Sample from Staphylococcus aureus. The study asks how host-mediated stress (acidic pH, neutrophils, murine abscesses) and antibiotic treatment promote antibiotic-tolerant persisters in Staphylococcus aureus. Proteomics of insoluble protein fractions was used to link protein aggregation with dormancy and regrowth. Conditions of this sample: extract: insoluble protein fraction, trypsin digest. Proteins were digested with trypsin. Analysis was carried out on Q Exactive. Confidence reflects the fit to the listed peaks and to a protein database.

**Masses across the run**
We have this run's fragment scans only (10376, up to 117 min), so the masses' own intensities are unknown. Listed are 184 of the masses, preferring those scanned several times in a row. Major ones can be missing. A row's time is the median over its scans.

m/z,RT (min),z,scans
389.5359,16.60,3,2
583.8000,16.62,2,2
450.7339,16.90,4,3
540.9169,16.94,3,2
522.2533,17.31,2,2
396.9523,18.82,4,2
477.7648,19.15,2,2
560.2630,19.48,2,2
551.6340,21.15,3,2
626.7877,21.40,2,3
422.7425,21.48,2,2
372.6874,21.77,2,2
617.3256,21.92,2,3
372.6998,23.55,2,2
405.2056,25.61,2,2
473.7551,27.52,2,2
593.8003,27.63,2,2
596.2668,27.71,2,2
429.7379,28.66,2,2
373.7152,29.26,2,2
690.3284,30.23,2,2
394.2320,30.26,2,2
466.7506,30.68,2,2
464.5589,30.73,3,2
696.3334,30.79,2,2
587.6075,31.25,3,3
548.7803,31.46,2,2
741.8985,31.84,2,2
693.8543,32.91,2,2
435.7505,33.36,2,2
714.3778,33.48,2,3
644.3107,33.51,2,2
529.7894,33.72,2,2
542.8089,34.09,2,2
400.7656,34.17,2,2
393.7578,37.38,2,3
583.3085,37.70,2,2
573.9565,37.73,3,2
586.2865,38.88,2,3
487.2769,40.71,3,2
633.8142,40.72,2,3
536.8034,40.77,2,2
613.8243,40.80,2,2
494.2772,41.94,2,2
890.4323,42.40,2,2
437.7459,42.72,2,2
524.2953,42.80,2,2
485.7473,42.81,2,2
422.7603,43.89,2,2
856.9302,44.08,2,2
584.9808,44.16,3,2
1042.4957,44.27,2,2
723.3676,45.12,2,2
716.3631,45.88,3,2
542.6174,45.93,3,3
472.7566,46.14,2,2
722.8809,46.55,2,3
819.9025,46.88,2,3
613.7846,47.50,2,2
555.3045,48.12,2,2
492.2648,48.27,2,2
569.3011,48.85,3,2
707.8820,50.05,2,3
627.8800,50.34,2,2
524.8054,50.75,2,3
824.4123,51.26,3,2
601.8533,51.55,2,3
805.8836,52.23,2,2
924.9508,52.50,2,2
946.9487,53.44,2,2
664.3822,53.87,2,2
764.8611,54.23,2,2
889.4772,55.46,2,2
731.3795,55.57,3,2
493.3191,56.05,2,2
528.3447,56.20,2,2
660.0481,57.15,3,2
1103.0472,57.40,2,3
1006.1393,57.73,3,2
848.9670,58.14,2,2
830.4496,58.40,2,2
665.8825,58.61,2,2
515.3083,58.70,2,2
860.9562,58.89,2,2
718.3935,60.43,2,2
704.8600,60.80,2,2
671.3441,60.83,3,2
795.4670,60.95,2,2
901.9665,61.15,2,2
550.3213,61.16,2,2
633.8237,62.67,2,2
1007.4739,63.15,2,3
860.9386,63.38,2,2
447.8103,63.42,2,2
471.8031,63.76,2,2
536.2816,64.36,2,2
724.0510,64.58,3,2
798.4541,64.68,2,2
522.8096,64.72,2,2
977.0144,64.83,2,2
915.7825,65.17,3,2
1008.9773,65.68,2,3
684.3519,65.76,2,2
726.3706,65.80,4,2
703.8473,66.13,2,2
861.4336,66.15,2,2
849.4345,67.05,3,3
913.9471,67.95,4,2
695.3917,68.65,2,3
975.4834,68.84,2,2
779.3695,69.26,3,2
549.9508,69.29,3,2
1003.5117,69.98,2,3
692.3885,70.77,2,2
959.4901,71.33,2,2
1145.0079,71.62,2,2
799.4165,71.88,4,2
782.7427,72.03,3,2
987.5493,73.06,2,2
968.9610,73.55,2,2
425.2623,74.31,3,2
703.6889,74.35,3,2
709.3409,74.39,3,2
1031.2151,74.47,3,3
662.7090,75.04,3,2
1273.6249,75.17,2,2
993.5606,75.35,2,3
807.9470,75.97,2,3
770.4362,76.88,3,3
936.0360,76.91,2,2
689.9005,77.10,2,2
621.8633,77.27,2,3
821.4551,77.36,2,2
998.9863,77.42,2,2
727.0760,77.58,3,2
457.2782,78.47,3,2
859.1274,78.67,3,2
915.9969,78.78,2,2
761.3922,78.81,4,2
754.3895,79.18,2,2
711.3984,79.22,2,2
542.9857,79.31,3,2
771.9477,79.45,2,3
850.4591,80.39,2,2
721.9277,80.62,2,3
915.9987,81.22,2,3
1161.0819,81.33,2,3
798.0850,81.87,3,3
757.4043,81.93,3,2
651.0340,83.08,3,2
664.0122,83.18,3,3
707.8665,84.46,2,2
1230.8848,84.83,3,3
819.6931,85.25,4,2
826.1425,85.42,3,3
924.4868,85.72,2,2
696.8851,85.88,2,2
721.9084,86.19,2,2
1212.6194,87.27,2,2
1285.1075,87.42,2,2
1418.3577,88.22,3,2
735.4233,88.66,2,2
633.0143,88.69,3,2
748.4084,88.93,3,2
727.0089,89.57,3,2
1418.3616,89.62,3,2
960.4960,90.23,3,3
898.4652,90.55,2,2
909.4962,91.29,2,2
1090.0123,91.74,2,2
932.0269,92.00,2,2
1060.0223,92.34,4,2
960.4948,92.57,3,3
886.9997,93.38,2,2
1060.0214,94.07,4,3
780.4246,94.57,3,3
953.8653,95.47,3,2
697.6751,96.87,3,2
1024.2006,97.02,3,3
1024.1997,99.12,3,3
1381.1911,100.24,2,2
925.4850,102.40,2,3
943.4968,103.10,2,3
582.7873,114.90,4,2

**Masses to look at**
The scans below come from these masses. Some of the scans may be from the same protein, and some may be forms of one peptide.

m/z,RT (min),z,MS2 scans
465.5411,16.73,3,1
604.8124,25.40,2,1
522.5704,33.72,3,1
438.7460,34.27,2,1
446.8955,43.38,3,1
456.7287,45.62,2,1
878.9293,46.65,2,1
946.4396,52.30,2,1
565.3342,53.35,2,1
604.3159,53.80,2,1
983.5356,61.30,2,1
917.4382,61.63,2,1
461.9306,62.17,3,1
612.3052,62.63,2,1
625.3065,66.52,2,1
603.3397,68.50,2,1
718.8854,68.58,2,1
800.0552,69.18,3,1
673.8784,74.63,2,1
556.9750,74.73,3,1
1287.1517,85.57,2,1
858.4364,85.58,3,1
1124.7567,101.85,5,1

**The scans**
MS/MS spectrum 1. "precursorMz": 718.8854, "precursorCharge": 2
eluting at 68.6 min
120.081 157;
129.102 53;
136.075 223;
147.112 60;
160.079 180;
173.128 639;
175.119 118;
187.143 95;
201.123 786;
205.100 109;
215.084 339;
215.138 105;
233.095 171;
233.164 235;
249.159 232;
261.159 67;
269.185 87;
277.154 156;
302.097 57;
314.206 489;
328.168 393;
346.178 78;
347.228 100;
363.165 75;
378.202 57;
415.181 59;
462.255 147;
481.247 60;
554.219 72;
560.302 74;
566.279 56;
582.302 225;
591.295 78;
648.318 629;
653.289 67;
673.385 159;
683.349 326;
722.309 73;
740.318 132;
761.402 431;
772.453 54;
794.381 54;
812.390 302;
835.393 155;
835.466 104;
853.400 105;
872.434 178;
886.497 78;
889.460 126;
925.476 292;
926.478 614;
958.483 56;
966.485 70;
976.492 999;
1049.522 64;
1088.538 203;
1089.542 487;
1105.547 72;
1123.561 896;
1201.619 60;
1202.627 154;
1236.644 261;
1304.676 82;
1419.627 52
Explained peaks:
976.492	y9
1123.561	y10
201.123	b2
173.128	a2
648.318	y6
314.206	b3
761.402	y7
1236.644	y11
233.164	internal LF-CO
872.434	y8-NH3
120.081	imm(F)
462.255	y4
889.460	y8
347.228	y3
591.295	y5
363.165	internal FSQ
1105.547	y10-H2O
261.159	internal LF
147.112	y1
415.181	internal LGED
302.097	internal GED
958.483	b9-NH3
129.102	y1-H2O
Putative peptide: SLLFSQLGEDLSK
How sure: 99%
Protein: UDP-N-acetylmuramoyl-L-alanyl-D-glutamate--L-lysine ligase (murE, P65479)
Probable second peptide in the scan: SAEHEVSILTAQNVLNAIDK [z=3] - b5 554.219, y5 560.302, b6 653.289, y6 673.385, b7 740.318, y7 772.453, b8 853.400, y8 886.497, b9 966.485

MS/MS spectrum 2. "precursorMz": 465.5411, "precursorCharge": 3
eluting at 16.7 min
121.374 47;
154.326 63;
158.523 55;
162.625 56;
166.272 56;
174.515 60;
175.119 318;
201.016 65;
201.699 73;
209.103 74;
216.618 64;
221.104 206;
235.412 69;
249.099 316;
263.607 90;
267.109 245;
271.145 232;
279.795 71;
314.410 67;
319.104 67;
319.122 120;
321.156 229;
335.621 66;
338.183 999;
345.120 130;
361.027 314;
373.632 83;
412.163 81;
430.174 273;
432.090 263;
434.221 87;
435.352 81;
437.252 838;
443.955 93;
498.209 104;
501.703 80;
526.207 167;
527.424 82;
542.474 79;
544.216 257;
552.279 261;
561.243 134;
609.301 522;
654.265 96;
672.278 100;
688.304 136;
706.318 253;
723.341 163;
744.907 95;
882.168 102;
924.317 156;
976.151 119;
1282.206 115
Explained peaks:
338.183	y2
437.252	y3
609.301	y5
175.119	y1
249.099	b2-H2O
430.174	b3
552.279	y4
544.216	b4
706.318	y6-NH3
267.109	b2
321.156	y2-NH3
526.207	b4-H2O
723.341	y6
672.278	b5
654.265	b5-H2O
263.607	b4-H2O^2
412.163	b3-H2O
Putative peptide: EHYNQNGDVYR
How sure: 99%
Protein: HTH-type transcriptional regulator ArcR (arcR, Q99R06)

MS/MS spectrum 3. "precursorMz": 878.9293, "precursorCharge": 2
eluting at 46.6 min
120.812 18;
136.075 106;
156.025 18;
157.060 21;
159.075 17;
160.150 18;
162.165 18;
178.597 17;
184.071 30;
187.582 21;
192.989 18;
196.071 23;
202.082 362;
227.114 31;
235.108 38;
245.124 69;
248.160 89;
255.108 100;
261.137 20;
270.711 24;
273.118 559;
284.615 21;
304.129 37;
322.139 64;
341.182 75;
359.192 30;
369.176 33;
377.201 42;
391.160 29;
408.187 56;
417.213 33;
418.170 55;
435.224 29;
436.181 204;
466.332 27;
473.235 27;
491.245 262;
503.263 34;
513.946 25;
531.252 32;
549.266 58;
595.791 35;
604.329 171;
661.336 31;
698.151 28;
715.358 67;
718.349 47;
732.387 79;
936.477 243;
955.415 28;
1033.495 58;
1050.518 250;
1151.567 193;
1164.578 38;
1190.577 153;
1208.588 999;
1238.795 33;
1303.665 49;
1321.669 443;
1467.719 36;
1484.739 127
Explained peaks:
1208.588	y11
273.118	b3
1321.669	y12
202.082	b2
491.245	y4
1050.518	y9
936.477	y8
436.181	b4
1151.567	y10
604.329	y5
1190.577	y11-H2O
1484.739	y13
136.075	imm(Y)
255.108	b3-H2O
248.160	y2
732.387	y6
245.124	a3
715.358	y6-NH3
322.139	internal SAY
1033.495	y9-NH3
549.266	b5
408.187	a4
418.170	b4-H2O
1303.665	y12-H2O
377.201	y3
235.108	internal AY
304.129	internal SAY-H2O
1467.719	y13-NH3
595.791	y11-H2O^2
503.263	internal FQIN
531.252	b5-H2O
661.336	y12^2
184.071	b2-H2O
359.192	y3-H2O
435.224	internal SAYL
473.235	y4-H2O
159.075	internal SA
Putative peptide: NSAYLGTNGFQINETK
How sure: 99%
Protein: UDP-N-acetylmuramoyl-L-alanyl-D-glutamate--L-lysine ligase (murE, P65479)

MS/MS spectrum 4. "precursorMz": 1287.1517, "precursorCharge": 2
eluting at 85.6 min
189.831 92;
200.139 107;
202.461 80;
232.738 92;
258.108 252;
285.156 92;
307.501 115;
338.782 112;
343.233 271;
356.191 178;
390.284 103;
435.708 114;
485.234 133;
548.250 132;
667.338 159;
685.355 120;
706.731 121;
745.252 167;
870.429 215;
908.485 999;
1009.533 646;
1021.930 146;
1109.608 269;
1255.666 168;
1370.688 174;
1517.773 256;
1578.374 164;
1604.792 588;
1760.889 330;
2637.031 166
Explained peaks:
908.485	y8
1009.533	y9
1604.792	y14
1760.889	y16
343.233	y3
1517.773	y13
258.108	internal QE
870.429	b8
356.191	b3
1370.688	y12
1255.666	y11
667.338	b6-H2O
485.234	b4
685.355	b6
200.139	a2
285.156	internal QGV
Putative peptide: NIQESLQGVSFDFVTPFGTYPVK
How sure: 99%
Protein: UDP-N-acetylmuramoyl-L-alanyl-D-glutamate--L-lysine ligase (murE, P65479)

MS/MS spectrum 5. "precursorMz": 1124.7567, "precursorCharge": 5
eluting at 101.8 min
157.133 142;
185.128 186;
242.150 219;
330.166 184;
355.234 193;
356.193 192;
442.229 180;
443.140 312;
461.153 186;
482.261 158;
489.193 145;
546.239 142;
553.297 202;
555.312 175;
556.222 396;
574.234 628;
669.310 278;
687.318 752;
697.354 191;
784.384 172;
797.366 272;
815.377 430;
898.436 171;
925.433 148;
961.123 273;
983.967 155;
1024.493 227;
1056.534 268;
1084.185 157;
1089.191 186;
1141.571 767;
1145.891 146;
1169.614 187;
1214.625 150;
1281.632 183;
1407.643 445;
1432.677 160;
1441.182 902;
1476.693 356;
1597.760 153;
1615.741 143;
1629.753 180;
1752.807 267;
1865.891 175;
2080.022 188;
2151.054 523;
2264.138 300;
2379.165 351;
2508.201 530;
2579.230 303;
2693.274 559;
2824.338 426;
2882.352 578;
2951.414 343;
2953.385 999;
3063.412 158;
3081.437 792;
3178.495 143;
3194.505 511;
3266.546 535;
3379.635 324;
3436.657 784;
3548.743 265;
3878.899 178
Explained peaks: -
Putative peptide: unidentified

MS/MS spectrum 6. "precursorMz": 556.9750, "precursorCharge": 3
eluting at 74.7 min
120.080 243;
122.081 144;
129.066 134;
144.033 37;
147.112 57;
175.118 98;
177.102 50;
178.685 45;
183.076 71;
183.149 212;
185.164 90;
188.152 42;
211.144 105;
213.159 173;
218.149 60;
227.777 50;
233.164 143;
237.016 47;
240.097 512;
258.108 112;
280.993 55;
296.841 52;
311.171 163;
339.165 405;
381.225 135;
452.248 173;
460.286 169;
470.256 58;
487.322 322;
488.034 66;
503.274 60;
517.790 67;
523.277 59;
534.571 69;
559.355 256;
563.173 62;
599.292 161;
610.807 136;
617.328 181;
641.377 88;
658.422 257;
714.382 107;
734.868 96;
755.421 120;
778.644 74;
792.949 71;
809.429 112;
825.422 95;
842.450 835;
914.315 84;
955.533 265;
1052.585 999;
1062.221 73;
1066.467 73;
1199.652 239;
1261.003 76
Explained peaks:
1052.585	y9
842.450	y7
240.097	b2-H2O
339.165	b3-H2O
955.533	y8
120.080	imm(F)
1199.652	y10
183.149	internal PI-CO
617.328	b5
213.159	internal VL
452.248	b4-H2O
381.225	y3
755.421	y6
258.108	b2
714.382	b6
211.144	internal PI
825.422	y7-NH3
185.164	internal VL-CO
641.377	y5
517.790	y9-H2O^2
470.256	b4
147.112	y1
Putative peptide: EQVLFPISNLFHPK
How sure: 99%
Protein: HTH-type transcriptional regulator ArcR (arcR, Q99R06)

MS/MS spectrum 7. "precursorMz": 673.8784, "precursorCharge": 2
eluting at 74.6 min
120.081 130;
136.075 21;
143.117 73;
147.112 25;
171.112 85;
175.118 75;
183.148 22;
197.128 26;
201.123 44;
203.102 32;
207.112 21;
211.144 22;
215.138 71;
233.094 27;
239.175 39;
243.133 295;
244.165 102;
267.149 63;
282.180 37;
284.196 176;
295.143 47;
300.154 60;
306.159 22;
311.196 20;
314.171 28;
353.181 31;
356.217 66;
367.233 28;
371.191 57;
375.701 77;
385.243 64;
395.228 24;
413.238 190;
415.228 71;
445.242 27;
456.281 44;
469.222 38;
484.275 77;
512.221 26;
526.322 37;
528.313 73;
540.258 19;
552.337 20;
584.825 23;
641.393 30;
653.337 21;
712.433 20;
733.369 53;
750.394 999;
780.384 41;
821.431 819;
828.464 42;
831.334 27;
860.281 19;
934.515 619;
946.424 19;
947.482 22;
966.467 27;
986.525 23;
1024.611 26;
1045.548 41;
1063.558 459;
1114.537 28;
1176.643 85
Explained peaks:
750.394	y6
821.431	y7
934.515	y8
1063.558	y9
243.133	internal IE
413.238	b4
284.196	b3
1176.643	y10
171.112	b2
375.701	y6^2
175.118	y1
143.117	a2
215.138	internal IE-CO
356.217	internal IIE
385.243	a4
733.369	y6-NH3
1045.548	y9-H2O
469.222	y3
282.180	internal IAP
526.322	b5
314.171	internal EIA
445.242	internal PLAY
395.228	b4-H2O
306.159	y2
211.144	internal PL
183.148	internal PL-CO
653.337	y5
136.075	imm(Y)
540.258	y4
Putative peptide: GIIEIAPLAYMR
How sure: 99%
Protein: PhoH-like protein (ybeZ, W8UXD9)

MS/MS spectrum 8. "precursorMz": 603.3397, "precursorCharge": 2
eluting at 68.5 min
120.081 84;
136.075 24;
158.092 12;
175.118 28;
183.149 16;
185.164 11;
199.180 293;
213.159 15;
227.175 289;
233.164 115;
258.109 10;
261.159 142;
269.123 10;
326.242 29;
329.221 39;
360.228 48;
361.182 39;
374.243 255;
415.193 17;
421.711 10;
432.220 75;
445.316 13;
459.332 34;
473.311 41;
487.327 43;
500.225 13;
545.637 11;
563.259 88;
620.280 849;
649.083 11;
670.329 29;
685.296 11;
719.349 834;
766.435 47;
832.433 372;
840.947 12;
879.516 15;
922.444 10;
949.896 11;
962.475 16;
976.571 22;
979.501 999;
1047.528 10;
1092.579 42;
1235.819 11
Explained peaks:
979.501	y9
620.280	y6
719.349	y7
832.433	y8
199.180	a2
227.175	b2
374.243	b3
261.159	internal IF
233.164	internal IF-CO
563.259	y5
120.081	imm(F)
432.220	y4
360.228	internal FLV
487.327	b4
1092.579	y10
473.311	internal IFLV
361.182	y3
459.332	a4
175.118	y1
415.193	y4-NH3
962.475	y9-NH3
213.159	internal LV
158.092	y1-NH3
185.164	internal LV-CO
258.109	internal AGE
Putative peptide: LIFLVGMAGER
How sure: 99%
Protein: UDP-N-acetylmuramoyl-L-alanyl-D-glutamate--L-lysine ligase (murE, P65479)

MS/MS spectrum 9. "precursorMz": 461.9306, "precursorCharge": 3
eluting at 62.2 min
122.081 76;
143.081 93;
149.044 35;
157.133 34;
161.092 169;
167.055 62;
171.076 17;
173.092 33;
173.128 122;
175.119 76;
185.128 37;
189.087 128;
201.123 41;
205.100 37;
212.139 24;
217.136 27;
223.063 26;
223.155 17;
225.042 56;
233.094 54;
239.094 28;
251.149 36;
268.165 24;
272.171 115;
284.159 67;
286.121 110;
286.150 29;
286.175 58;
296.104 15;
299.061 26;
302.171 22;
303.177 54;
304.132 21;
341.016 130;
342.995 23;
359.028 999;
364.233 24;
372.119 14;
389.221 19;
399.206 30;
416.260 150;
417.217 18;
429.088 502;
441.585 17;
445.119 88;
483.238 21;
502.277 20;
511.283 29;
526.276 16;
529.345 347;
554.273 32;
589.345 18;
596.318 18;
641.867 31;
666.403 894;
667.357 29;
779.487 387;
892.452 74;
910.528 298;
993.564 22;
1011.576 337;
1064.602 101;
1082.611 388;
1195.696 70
Explained peaks:
666.403	y5
1082.611	y9
779.487	y6
529.345	y4
1011.576	y8
910.528	y7
161.092	a2
416.260	y3
189.087	b2
173.128	internal SI-CO
286.121	internal ATM-H2O
1064.602	y9-H2O
175.119	y1
1195.696	y10
284.159	b3-H2O
286.175	internal IAT
303.177	y2
233.094	internal TM
201.123	internal SI
205.100	internal TM-CO
185.128	internal IA
251.149	internal IH
157.133	internal IA-CO
173.092	internal AT
641.867	y11^2
286.150	y2-NH3
268.165	internal IAT-H2O
364.233	internal IHL
302.171	b3
993.564	y8-H2O
304.132	internal ATM
483.238	internal TMIH
589.345	y10-H2O^2
417.217	internal IATM
171.076	b2-H2O
223.155	internal IH-CO
Putative peptide: TSIATMIHLIQR
How sure: 99%
Protein: UDP-N-acetylmuramoyl-L-alanyl-D-glutamate--L-lysine ligase (murE, P65479)

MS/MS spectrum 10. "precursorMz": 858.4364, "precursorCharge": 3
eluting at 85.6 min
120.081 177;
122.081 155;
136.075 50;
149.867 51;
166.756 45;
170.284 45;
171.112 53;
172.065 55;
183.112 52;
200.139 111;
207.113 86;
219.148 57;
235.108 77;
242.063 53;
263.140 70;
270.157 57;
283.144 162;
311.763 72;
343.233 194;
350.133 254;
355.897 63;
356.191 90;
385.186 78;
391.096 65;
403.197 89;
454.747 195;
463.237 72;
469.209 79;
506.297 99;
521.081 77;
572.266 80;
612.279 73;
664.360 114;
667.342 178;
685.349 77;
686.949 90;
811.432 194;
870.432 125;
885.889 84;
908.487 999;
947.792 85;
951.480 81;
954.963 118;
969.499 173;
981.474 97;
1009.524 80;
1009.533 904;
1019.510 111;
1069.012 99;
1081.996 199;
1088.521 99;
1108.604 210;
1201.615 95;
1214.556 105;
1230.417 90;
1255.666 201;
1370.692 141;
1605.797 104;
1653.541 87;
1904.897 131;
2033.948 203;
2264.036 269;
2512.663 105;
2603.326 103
The same neutral mass as scan 4, at another charge and at about the same time. Recurring here: scan 4's b3, b6, b8, y3, y8, y9, y11 and y12.
Explained peaks:
908.487	y8
1009.533	y9
350.133	internal SFD
1108.604	y10
1255.666	y11
454.747	y8^2
811.432	y7
343.233	y3
667.342	b6-H2O
120.081	imm(F)
969.499	b9
1370.692	y12
870.432	b8
664.360	y6
200.139	a2
506.297	y4
356.191	b3
403.197	internal TPFG
207.113	internal SF-CO
951.480	b9-H2O
572.266	b5
469.209	internal FGTY
685.349	b6
235.108	internal SF
136.075	imm(Y)
Putative peptide: NIQESLQGVSFDFVTPFGTYPVK
How sure: 99%
Protein: UDP-N-acetylmuramoyl-L-alanyl-D-glutamate--L-lysine ligase (murE, P65479)

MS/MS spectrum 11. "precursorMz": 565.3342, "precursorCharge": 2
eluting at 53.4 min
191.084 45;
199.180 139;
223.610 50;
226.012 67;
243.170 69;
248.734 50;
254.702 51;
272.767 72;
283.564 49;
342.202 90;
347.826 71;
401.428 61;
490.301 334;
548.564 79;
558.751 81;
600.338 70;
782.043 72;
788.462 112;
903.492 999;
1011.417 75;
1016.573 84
Explained peaks:
903.492	y8
490.301	y4
199.180	a2
788.462	y7
342.202	b3
1016.573	y9
Putative peptide: LIDAVQPFVK
How sure: 90%
Protein: UDP-N-acetylmuramoyl-L-alanyl-D-glutamate--L-lysine ligase (murE, P65479)

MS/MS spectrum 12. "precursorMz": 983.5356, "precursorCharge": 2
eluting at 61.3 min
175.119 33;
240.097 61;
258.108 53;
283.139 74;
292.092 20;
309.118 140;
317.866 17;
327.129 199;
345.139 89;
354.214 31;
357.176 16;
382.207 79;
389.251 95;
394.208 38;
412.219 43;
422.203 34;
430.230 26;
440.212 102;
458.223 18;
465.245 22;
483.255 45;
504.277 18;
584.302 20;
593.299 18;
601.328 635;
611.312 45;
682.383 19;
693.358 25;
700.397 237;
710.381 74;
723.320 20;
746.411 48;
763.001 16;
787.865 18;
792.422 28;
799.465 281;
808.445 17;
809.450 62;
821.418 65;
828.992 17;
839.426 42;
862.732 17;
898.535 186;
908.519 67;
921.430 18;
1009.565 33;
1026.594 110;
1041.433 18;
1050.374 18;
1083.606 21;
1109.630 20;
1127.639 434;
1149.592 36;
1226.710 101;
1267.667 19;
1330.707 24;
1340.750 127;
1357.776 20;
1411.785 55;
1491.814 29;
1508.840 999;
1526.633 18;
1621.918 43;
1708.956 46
Explained peaks:
1508.840	y14
601.328	y5
1127.639	y10
799.465	y7
700.397	y6
327.129	b3-H2O
898.535	y8
1340.750	y12
1026.594	y9
440.212	b4-H2O
1226.710	y11
389.251	y3
345.139	b3
382.207	internal PANV
283.139	internal PAN
821.418	b8-H2O
240.097	b2-H2O
1411.785	y13
258.108	b2
746.411	y14-NH3^2
1708.956	y16
611.312	internal PANVTQ
483.255	internal PANVT
1621.918	y15
839.426	b8
1149.592	b11-H2O
175.119	y1
1009.565	y9-NH3
1491.814	y14-NH3
430.230	a4
1109.630	y10-H2O
584.302	y5-NH3
682.383	y6-H2O
504.277	y4
458.223	b4
Putative peptide: EQSLPANVTQVVVPDTLR
How sure: 99%
Protein: UDP-N-acetylmuramoyl-L-alanyl-D-glutamate--L-lysine ligase (murE, P65479)

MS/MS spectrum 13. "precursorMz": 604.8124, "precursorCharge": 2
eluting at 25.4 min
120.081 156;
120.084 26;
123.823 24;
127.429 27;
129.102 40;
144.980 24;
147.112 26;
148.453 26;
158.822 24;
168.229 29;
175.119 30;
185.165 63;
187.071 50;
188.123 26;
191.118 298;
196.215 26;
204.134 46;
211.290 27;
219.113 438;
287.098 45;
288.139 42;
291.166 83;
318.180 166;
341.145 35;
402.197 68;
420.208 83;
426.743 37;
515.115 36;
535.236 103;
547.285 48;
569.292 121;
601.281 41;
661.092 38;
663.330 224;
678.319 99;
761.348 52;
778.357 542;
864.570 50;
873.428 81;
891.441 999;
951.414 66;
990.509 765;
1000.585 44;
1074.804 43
Explained peaks:
891.441	y8
990.509	y9
778.357	y7
219.113	b2
191.118	a2
663.330	y6
318.180	b3
120.081	imm(F)
569.292	y10^2
535.236	y5
291.166	y3
420.208	y4
873.428	y8-H2O
402.197	y4-H2O
204.134	y2
129.102	y1-H2O
147.112	y1
Putative peptide: AFVIDKDESGK
How sure: 99%
Protein: Oxidoreductase (ACR79_08195, A0A133Q698)

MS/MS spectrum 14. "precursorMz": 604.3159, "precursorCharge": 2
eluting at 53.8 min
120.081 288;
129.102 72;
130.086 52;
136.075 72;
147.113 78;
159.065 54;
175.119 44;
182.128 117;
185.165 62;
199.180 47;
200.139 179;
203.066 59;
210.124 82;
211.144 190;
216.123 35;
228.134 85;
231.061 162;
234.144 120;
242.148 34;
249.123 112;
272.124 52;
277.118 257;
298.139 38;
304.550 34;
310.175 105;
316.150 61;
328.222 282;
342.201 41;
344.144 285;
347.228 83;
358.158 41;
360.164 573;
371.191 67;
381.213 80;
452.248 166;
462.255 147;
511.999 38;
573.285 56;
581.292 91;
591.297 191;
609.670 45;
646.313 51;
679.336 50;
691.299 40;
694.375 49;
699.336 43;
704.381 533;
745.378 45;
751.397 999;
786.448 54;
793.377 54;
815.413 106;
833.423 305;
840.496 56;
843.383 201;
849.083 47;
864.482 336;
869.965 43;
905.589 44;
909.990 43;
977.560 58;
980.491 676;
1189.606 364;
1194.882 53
Explained peaks:
751.397	y7
864.482	y8
344.144	b3
452.248	y4
231.061	b2
310.175	y2
581.292	y5
381.213	y3
147.113	y1
136.075	imm(Y)
129.102	y1-H2O
371.191	internal GLEA
316.150	a3
203.066	a2
977.560	y9
272.124	internal EAA
130.086	y1-NH3
694.375	y6
342.201	internal DLI
Putative peptide: DDLIGLEAAYK
How sure: 99%
Protein: UDP-N-acetylmuramoyl-L-alanyl-D-glutamate--L-lysine ligase (murE, P65479)

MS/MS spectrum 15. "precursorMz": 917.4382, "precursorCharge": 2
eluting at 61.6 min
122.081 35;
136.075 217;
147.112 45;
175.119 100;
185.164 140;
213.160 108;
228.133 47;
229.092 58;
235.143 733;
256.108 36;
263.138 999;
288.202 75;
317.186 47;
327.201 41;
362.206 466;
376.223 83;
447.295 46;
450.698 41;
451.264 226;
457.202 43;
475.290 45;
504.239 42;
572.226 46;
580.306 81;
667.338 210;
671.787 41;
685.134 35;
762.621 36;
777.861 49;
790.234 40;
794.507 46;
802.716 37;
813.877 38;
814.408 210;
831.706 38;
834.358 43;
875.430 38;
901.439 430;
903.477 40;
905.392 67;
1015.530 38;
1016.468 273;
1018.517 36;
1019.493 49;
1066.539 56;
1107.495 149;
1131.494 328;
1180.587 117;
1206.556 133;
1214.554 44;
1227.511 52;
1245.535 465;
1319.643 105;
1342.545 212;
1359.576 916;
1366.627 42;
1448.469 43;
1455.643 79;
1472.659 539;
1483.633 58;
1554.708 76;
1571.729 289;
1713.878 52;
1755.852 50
Explained peaks:
263.138	b2
1359.576	y11
235.143	a2
1472.659	y12
362.206	b3
1245.535	y10
901.439	y7
1131.494	y9
1571.729	y13
1016.468	y8
451.264	y3
136.075	imm(Y)
1342.545	y11-NH3
667.338	y5
814.408	y6
185.164	internal VL-CO
213.160	internal VL
175.119	y1
580.306	y4
1455.643	y12-NH3
1554.708	y13-NH3
288.202	y2
229.092	internal NN
777.861	y13-NH3^2
228.133	internal LN
447.295	a4
475.290	b4
457.202	internal LNND
327.201	internal VLN
Putative peptide: YVVLNNDDSFSEYLR
How sure: 99%
Protein: UDP-N-acetylmuramoyl-L-alanyl-D-glutamate--L-lysine ligase (murE, P65479)
Probable second peptide in the scan: GMDIVIVTTANTDEEAR [z=2] - y4 504.239, y7 834.358, y8 905.392, y10 1107.495, y11 1206.556, y12 1319.643

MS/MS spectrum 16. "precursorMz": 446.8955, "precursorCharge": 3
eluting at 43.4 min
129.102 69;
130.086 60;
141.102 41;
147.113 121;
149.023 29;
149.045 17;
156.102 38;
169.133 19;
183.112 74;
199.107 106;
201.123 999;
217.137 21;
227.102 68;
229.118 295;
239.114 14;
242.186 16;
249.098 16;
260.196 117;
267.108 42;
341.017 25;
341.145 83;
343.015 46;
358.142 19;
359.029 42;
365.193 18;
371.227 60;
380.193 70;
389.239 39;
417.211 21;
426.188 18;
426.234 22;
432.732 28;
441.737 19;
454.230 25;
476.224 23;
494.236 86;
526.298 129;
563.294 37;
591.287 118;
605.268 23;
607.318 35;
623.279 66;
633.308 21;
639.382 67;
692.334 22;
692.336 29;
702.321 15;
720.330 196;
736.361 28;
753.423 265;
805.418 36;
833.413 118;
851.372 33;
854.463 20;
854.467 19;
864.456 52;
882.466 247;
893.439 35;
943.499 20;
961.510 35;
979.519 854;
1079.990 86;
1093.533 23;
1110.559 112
Explained peaks:
201.123	a2
979.519	y8
229.118	b2
753.423	y6
882.466	y7
720.330	internal PENLHE
526.298	y4
147.113	y1
591.287	internal PENLH
260.196	y2
1110.559	y9
199.107	internal PE-CO
494.236	internal ENLH
341.145	internal PEN
380.193	internal LHE
129.102	y1-H2O
227.102	internal PE
639.382	y5
130.086	y1-NH3
371.227	y3-H2O
864.456	y7-H2O
267.108	internal HE
389.239	y3
961.510	y8-H2O
432.732	y7-H2O^2
454.230	internal PENL
1093.533	y9-NH3
358.142	internal MPE
441.737	y7^2
365.193	internal NLH
249.098	internal HE-H2O
242.186	y2-H2O
239.114	internal HE-CO
Putative peptide: DLMPENLHEIK
How sure: 99%
Protein: Oxidoreductase (ACR79_08195, A0A133Q698)

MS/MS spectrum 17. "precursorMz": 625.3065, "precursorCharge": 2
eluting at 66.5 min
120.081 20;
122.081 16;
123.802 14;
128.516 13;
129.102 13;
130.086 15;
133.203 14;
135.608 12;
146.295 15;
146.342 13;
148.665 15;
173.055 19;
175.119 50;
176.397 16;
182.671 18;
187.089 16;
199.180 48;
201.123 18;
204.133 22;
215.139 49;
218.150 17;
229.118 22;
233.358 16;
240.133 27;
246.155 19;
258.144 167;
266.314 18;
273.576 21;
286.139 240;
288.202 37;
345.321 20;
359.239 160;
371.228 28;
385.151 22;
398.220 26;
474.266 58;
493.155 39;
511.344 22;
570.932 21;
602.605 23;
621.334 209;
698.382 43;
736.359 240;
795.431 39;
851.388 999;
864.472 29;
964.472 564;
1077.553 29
Explained peaks: -
Putative peptide: not identified

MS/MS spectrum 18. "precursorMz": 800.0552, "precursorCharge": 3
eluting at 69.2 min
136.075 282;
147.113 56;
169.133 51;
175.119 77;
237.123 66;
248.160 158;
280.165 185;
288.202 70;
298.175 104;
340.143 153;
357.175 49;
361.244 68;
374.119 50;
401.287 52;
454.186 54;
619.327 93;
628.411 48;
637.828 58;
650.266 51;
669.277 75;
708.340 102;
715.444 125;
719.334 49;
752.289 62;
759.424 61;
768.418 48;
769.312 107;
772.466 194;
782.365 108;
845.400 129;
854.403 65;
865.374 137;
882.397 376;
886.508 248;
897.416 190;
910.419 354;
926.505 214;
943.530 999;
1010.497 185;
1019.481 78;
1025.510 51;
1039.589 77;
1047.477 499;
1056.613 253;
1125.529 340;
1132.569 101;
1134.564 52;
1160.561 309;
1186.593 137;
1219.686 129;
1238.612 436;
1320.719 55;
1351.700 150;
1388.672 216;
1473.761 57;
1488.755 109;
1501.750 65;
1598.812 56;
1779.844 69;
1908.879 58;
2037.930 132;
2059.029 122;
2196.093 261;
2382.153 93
Explained peaks:
1047.477	b9
1238.612	y10
910.419	b8
1125.529	y9
1160.561	b10
136.075	imm(Y)
2196.093	y18
1388.672	b12
897.416	y7
1010.497	y8
248.160	y2
340.143	b3
1351.700	y11
2037.930	b17
2059.029	y17
1488.755	y12
782.365	b7
1132.569	a10
619.327	y5
1019.481	a9
669.277	b6
1779.844	b15
361.244	y3
1501.750	b13
1908.879	b16
1473.761	a13
1598.812	y13-H2O
147.113	y1
454.186	b4
374.119	internal DEE
Putative peptide: MAHNNTIQHLLDLYDEEITK
How sure: 99%
Protein: PhoH-like protein (ybeZ, W8UXD9)

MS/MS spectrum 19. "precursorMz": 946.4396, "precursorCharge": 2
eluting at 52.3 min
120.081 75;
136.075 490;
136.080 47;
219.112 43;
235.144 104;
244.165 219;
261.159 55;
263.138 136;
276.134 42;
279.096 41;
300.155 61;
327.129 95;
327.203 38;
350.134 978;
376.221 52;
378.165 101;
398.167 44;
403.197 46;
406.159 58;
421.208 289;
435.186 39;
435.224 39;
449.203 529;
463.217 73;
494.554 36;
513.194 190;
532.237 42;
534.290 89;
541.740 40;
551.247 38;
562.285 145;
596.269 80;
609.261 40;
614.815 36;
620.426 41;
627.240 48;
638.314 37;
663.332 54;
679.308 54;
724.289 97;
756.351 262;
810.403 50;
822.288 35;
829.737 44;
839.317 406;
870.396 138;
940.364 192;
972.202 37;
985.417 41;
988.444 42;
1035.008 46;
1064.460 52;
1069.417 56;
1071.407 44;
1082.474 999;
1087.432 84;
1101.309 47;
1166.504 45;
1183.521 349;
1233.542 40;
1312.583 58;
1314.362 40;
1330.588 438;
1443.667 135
Explained peaks:
1082.474	y10
350.134	b3
449.203	b4
136.075	imm(Y)
1330.588	y12
1183.521	y11
421.208	a4
756.351	y7
244.165	y2
513.194	internal PANDD
562.285	b5
870.396	y8
263.138	internal YV
1443.667	y13
235.144	internal YV-CO
378.165	internal DYV
327.129	internal PDN
534.290	a5
120.081	imm(F)
1312.583	y12-H2O
261.159	internal IF
1064.460	y10-H2O
376.221	internal YVI
810.403	b7
1166.504	y11-NH3
398.167	internal DNPA
985.417	y9
279.096	internal DY
609.261	internal PDNPAN
541.740	y10^2
Putative peptide: ADYVIFTPDNPANDDPK
How sure: 99%
Protein: UDP-N-acetylmuramoyl-L-alanyl-D-glutamate--L-lysine ligase (murE, P65479)

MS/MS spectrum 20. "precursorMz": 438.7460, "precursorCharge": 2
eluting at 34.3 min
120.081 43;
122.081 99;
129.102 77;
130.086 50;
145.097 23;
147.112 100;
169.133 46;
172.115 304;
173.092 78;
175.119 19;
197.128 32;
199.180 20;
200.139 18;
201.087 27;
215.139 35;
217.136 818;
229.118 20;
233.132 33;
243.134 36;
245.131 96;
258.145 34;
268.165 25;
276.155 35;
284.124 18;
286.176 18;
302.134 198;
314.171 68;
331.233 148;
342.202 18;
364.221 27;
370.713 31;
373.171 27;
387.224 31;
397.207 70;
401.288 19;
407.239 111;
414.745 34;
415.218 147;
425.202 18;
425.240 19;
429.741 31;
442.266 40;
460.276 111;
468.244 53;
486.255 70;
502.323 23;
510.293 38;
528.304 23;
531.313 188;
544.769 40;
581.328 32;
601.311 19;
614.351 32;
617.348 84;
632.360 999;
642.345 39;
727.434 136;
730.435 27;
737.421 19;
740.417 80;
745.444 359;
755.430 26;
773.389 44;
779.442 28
Explained peaks:
632.360	y6
217.136	a2
745.444	y7
302.134	internal TAE
531.313	y5
331.233	y3
415.218	internal LTAE
727.434	y7-H2O
460.276	y4
147.112	y1
245.131	b2
173.092	internal TA
129.102	y1-H2O
314.171	internal AEL
130.086	y1-NH3
442.266	y4-H2O
243.134	internal EL
215.139	internal LT
197.128	internal LT-H2O
614.351	y6-H2O
429.741	p-H2O^2
364.221	y7-H2O^2
201.087	internal AE
268.165	internal LTA-H2O
145.097	internal TA-CO
200.139	y2-H2O
286.176	internal LTA
284.124	internal TAE-H2O
Putative peptide: MLTAELAK
How sure: 99%
Protein: UDP-N-acetylmuramoyl-L-alanyl-D-glutamate--L-lysine ligase (murE, P65479)

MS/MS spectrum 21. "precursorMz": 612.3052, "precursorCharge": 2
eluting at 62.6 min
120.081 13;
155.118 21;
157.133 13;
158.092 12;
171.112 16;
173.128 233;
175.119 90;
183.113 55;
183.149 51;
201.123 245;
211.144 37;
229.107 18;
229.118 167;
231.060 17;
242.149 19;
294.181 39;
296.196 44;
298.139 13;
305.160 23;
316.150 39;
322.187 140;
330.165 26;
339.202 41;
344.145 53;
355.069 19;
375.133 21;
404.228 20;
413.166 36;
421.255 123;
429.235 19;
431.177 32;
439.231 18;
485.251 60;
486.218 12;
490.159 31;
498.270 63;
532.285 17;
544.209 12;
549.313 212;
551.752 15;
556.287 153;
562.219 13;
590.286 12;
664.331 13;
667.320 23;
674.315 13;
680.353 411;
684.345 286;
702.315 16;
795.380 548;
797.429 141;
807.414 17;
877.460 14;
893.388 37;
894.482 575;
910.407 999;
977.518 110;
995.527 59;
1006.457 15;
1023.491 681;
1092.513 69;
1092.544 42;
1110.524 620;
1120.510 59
Explained peaks:
910.407	y7
1023.491	y8
1110.524	y9
795.380	y6
680.353	y5
201.123	b2
173.128	a2
549.313	y4
322.187	y2
421.255	y3
175.119	y1
1092.513	y9-H2O
183.113	b2-H2O
344.145	internal LDD
296.196	b3-H2O
316.150	internal SLD
893.388	y7-NH3
431.177	internal SLDD
490.159	internal DDMQ
305.160	y2-NH3
375.133	internal DMQ
404.228	y3-NH3
429.235	b4
231.060	internal DD
532.285	y4-NH3
1006.457	y8-NH3
120.081	imm(F)
298.139	internal SLD-H2O
158.092	y1-NH3
Putative peptide: LSLDDMQVFR
How sure: 99%
Protein: Alpha/beta hydrolase (D7S40_08580, A0A641A7B0)
Probable second peptide in the scan: LDTPLQAYFR [z=2] - b2 229.118, b3 330.165, y3 485.251, y4 556.287, y5 684.345, y6 797.429, y7 894.482, y8 995.527

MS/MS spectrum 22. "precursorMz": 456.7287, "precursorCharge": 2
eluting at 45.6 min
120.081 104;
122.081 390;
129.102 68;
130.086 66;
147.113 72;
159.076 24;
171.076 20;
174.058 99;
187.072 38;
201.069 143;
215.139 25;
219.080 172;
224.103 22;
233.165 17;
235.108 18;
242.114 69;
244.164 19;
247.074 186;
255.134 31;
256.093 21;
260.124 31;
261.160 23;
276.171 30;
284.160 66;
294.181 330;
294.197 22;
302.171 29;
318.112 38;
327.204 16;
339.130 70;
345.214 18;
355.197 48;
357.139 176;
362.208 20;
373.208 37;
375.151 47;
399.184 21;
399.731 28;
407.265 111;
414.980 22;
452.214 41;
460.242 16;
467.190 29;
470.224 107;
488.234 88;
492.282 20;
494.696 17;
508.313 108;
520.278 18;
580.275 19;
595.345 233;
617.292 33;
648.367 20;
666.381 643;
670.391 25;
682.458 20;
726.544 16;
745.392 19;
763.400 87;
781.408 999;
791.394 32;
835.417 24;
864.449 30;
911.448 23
Explained peaks:
781.408	y7
666.381	y6
294.181	y2
595.345	y5
247.074	b2
219.080	a2
407.265	y3
508.313	y4
120.081	imm(F)
763.400	y7-H2O
147.113	y1
242.114	internal AST-H2O
129.102	y1-H2O
130.086	y1-NH3
284.160	internal STL-H2O
375.151	internal DAST
187.072	internal DA
318.112	b3
373.208	internal ASTL
260.124	internal AST
276.171	y2-H2O
302.171	internal STL
215.139	internal TL
159.076	internal AS
261.160	internal LF
648.367	y6-H2O
362.208	internal TLF
233.165	internal LF-CO
Putative peptide: MDASTLFK
How sure: 99%
Protein: UDP-N-acetylmuramoyl-L-alanyl-D-glutamate--L-lysine ligase (murE, P65479)

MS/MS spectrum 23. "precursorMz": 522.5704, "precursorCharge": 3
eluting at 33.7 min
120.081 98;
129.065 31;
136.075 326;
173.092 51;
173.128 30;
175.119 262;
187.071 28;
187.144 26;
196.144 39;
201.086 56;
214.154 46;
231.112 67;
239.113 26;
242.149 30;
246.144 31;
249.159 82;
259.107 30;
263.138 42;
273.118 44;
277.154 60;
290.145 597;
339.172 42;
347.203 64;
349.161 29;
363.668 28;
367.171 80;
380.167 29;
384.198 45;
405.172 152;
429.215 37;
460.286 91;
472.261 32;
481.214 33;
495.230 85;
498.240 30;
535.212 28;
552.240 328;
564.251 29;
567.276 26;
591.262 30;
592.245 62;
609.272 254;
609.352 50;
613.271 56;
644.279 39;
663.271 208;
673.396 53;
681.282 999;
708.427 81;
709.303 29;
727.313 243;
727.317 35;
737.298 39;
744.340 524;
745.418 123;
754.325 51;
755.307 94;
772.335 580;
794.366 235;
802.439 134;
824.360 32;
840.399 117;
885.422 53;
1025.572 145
Explained peaks:
681.282	y5
290.145	y2
772.335	b7
744.340	a7
552.240	y4
136.075	imm(Y)
175.119	y1
609.272	b6
794.366	y6
663.271	y5-H2O
405.172	y3
120.081	imm(F)
755.307	b7-NH3
495.230	b5
249.159	internal YI-CO
367.171	b4
592.245	b6-NH3
277.154	internal YI
885.422	b8
754.325	b7-H2O
173.092	internal AT
273.118	y2-NH3
481.214	internal THQN
129.065	b2
591.262	b6-H2O
349.161	b4-H2O
380.167	internal HQN
535.212	y4-NH3
239.113	b5-H2O^2
Putative peptide: GATHQNYIEFDDR
How sure: 99%
Protein: UDP-N-acetylmuramoyl-L-alanyl-D-glutamate--L-lysine ligase (murE, P65479)

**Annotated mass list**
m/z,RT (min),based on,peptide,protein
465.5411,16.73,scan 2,EHYNQNGDVYR,arcR
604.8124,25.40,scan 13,AFVIDKDESGK,Oxidoreductase (A0A133Q698)
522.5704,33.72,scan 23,GATHQNYIEFDDR,murE
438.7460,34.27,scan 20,MLTAELAK,murE
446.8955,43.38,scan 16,DLMPENLHEIK,Oxidoreductase (A0A133Q698)
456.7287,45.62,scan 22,MDASTLFK,murE
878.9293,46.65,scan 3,NSAYLGTNGFQINETK,murE
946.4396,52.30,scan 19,ADYVIFTPDNPANDDPK,murE
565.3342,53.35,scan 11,LIDAVQPFVK,murE
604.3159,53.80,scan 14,DDLIGLEAAYK,murE
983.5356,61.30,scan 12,EQSLPANVTQVVVPDTLR,murE
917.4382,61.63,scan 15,YVVLNNDDSFSEYLR,murE
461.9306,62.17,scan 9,TSIATMIHLIQR,murE
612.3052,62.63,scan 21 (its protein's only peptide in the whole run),LSLDDMQVFR,Alpha/beta hydrolase (A0A641A7B0) (rests on one peptide)
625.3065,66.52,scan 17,unlabelled,-
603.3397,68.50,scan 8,LIFLVGMAGER,murE
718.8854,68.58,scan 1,SLLFSQLGEDLSK,murE
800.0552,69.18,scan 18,MAHNNTIQHLLDLYDEEITK,ybeZ
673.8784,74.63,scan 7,GIIEIAPLAYMR,ybeZ
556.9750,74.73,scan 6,EQVLFPISNLFHPK,arcR
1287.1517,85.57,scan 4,NIQESLQGVSFDFVTPFGTYPVK,murE
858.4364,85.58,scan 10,NIQESLQGVSFDFVTPFGTYPVK,murE
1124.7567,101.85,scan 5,unlabelled,-

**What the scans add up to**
- Scans 1, 3, 4, 8, 9, 10, 11, 12, 14, 15, 19, 20, 22 and 23: 13 peptides of UDP-N-acetylmuramoyl-L-alanyl-D-glutamate--L-lysine ligase (murE, P65479). These scans cover residues 1-8, 69-86, 115-126, 131-146, 220-232, 235-249, 271-293, 361-370, 373-383, 398-435 and 475-485 of its 494 residues.
- Scans 2 and 6: 2 peptides of HTH-type transcriptional regulator ArcR (arcR, Q99R06). These scans cover residues 70-80 and 85-98 of its 234 residues.
- Scans 7 and 18: 2 peptides of PhoH-like protein (ybeZ, W8UXD9). These scans cover residues 83-102 and 210-221 of its 315 residues.
- Scans 13 and 16: 2 peptides of Oxidoreductase (ACR79_08195, A0A133Q698). These scans cover residues 21-31 and 306-316 of its 348 residues.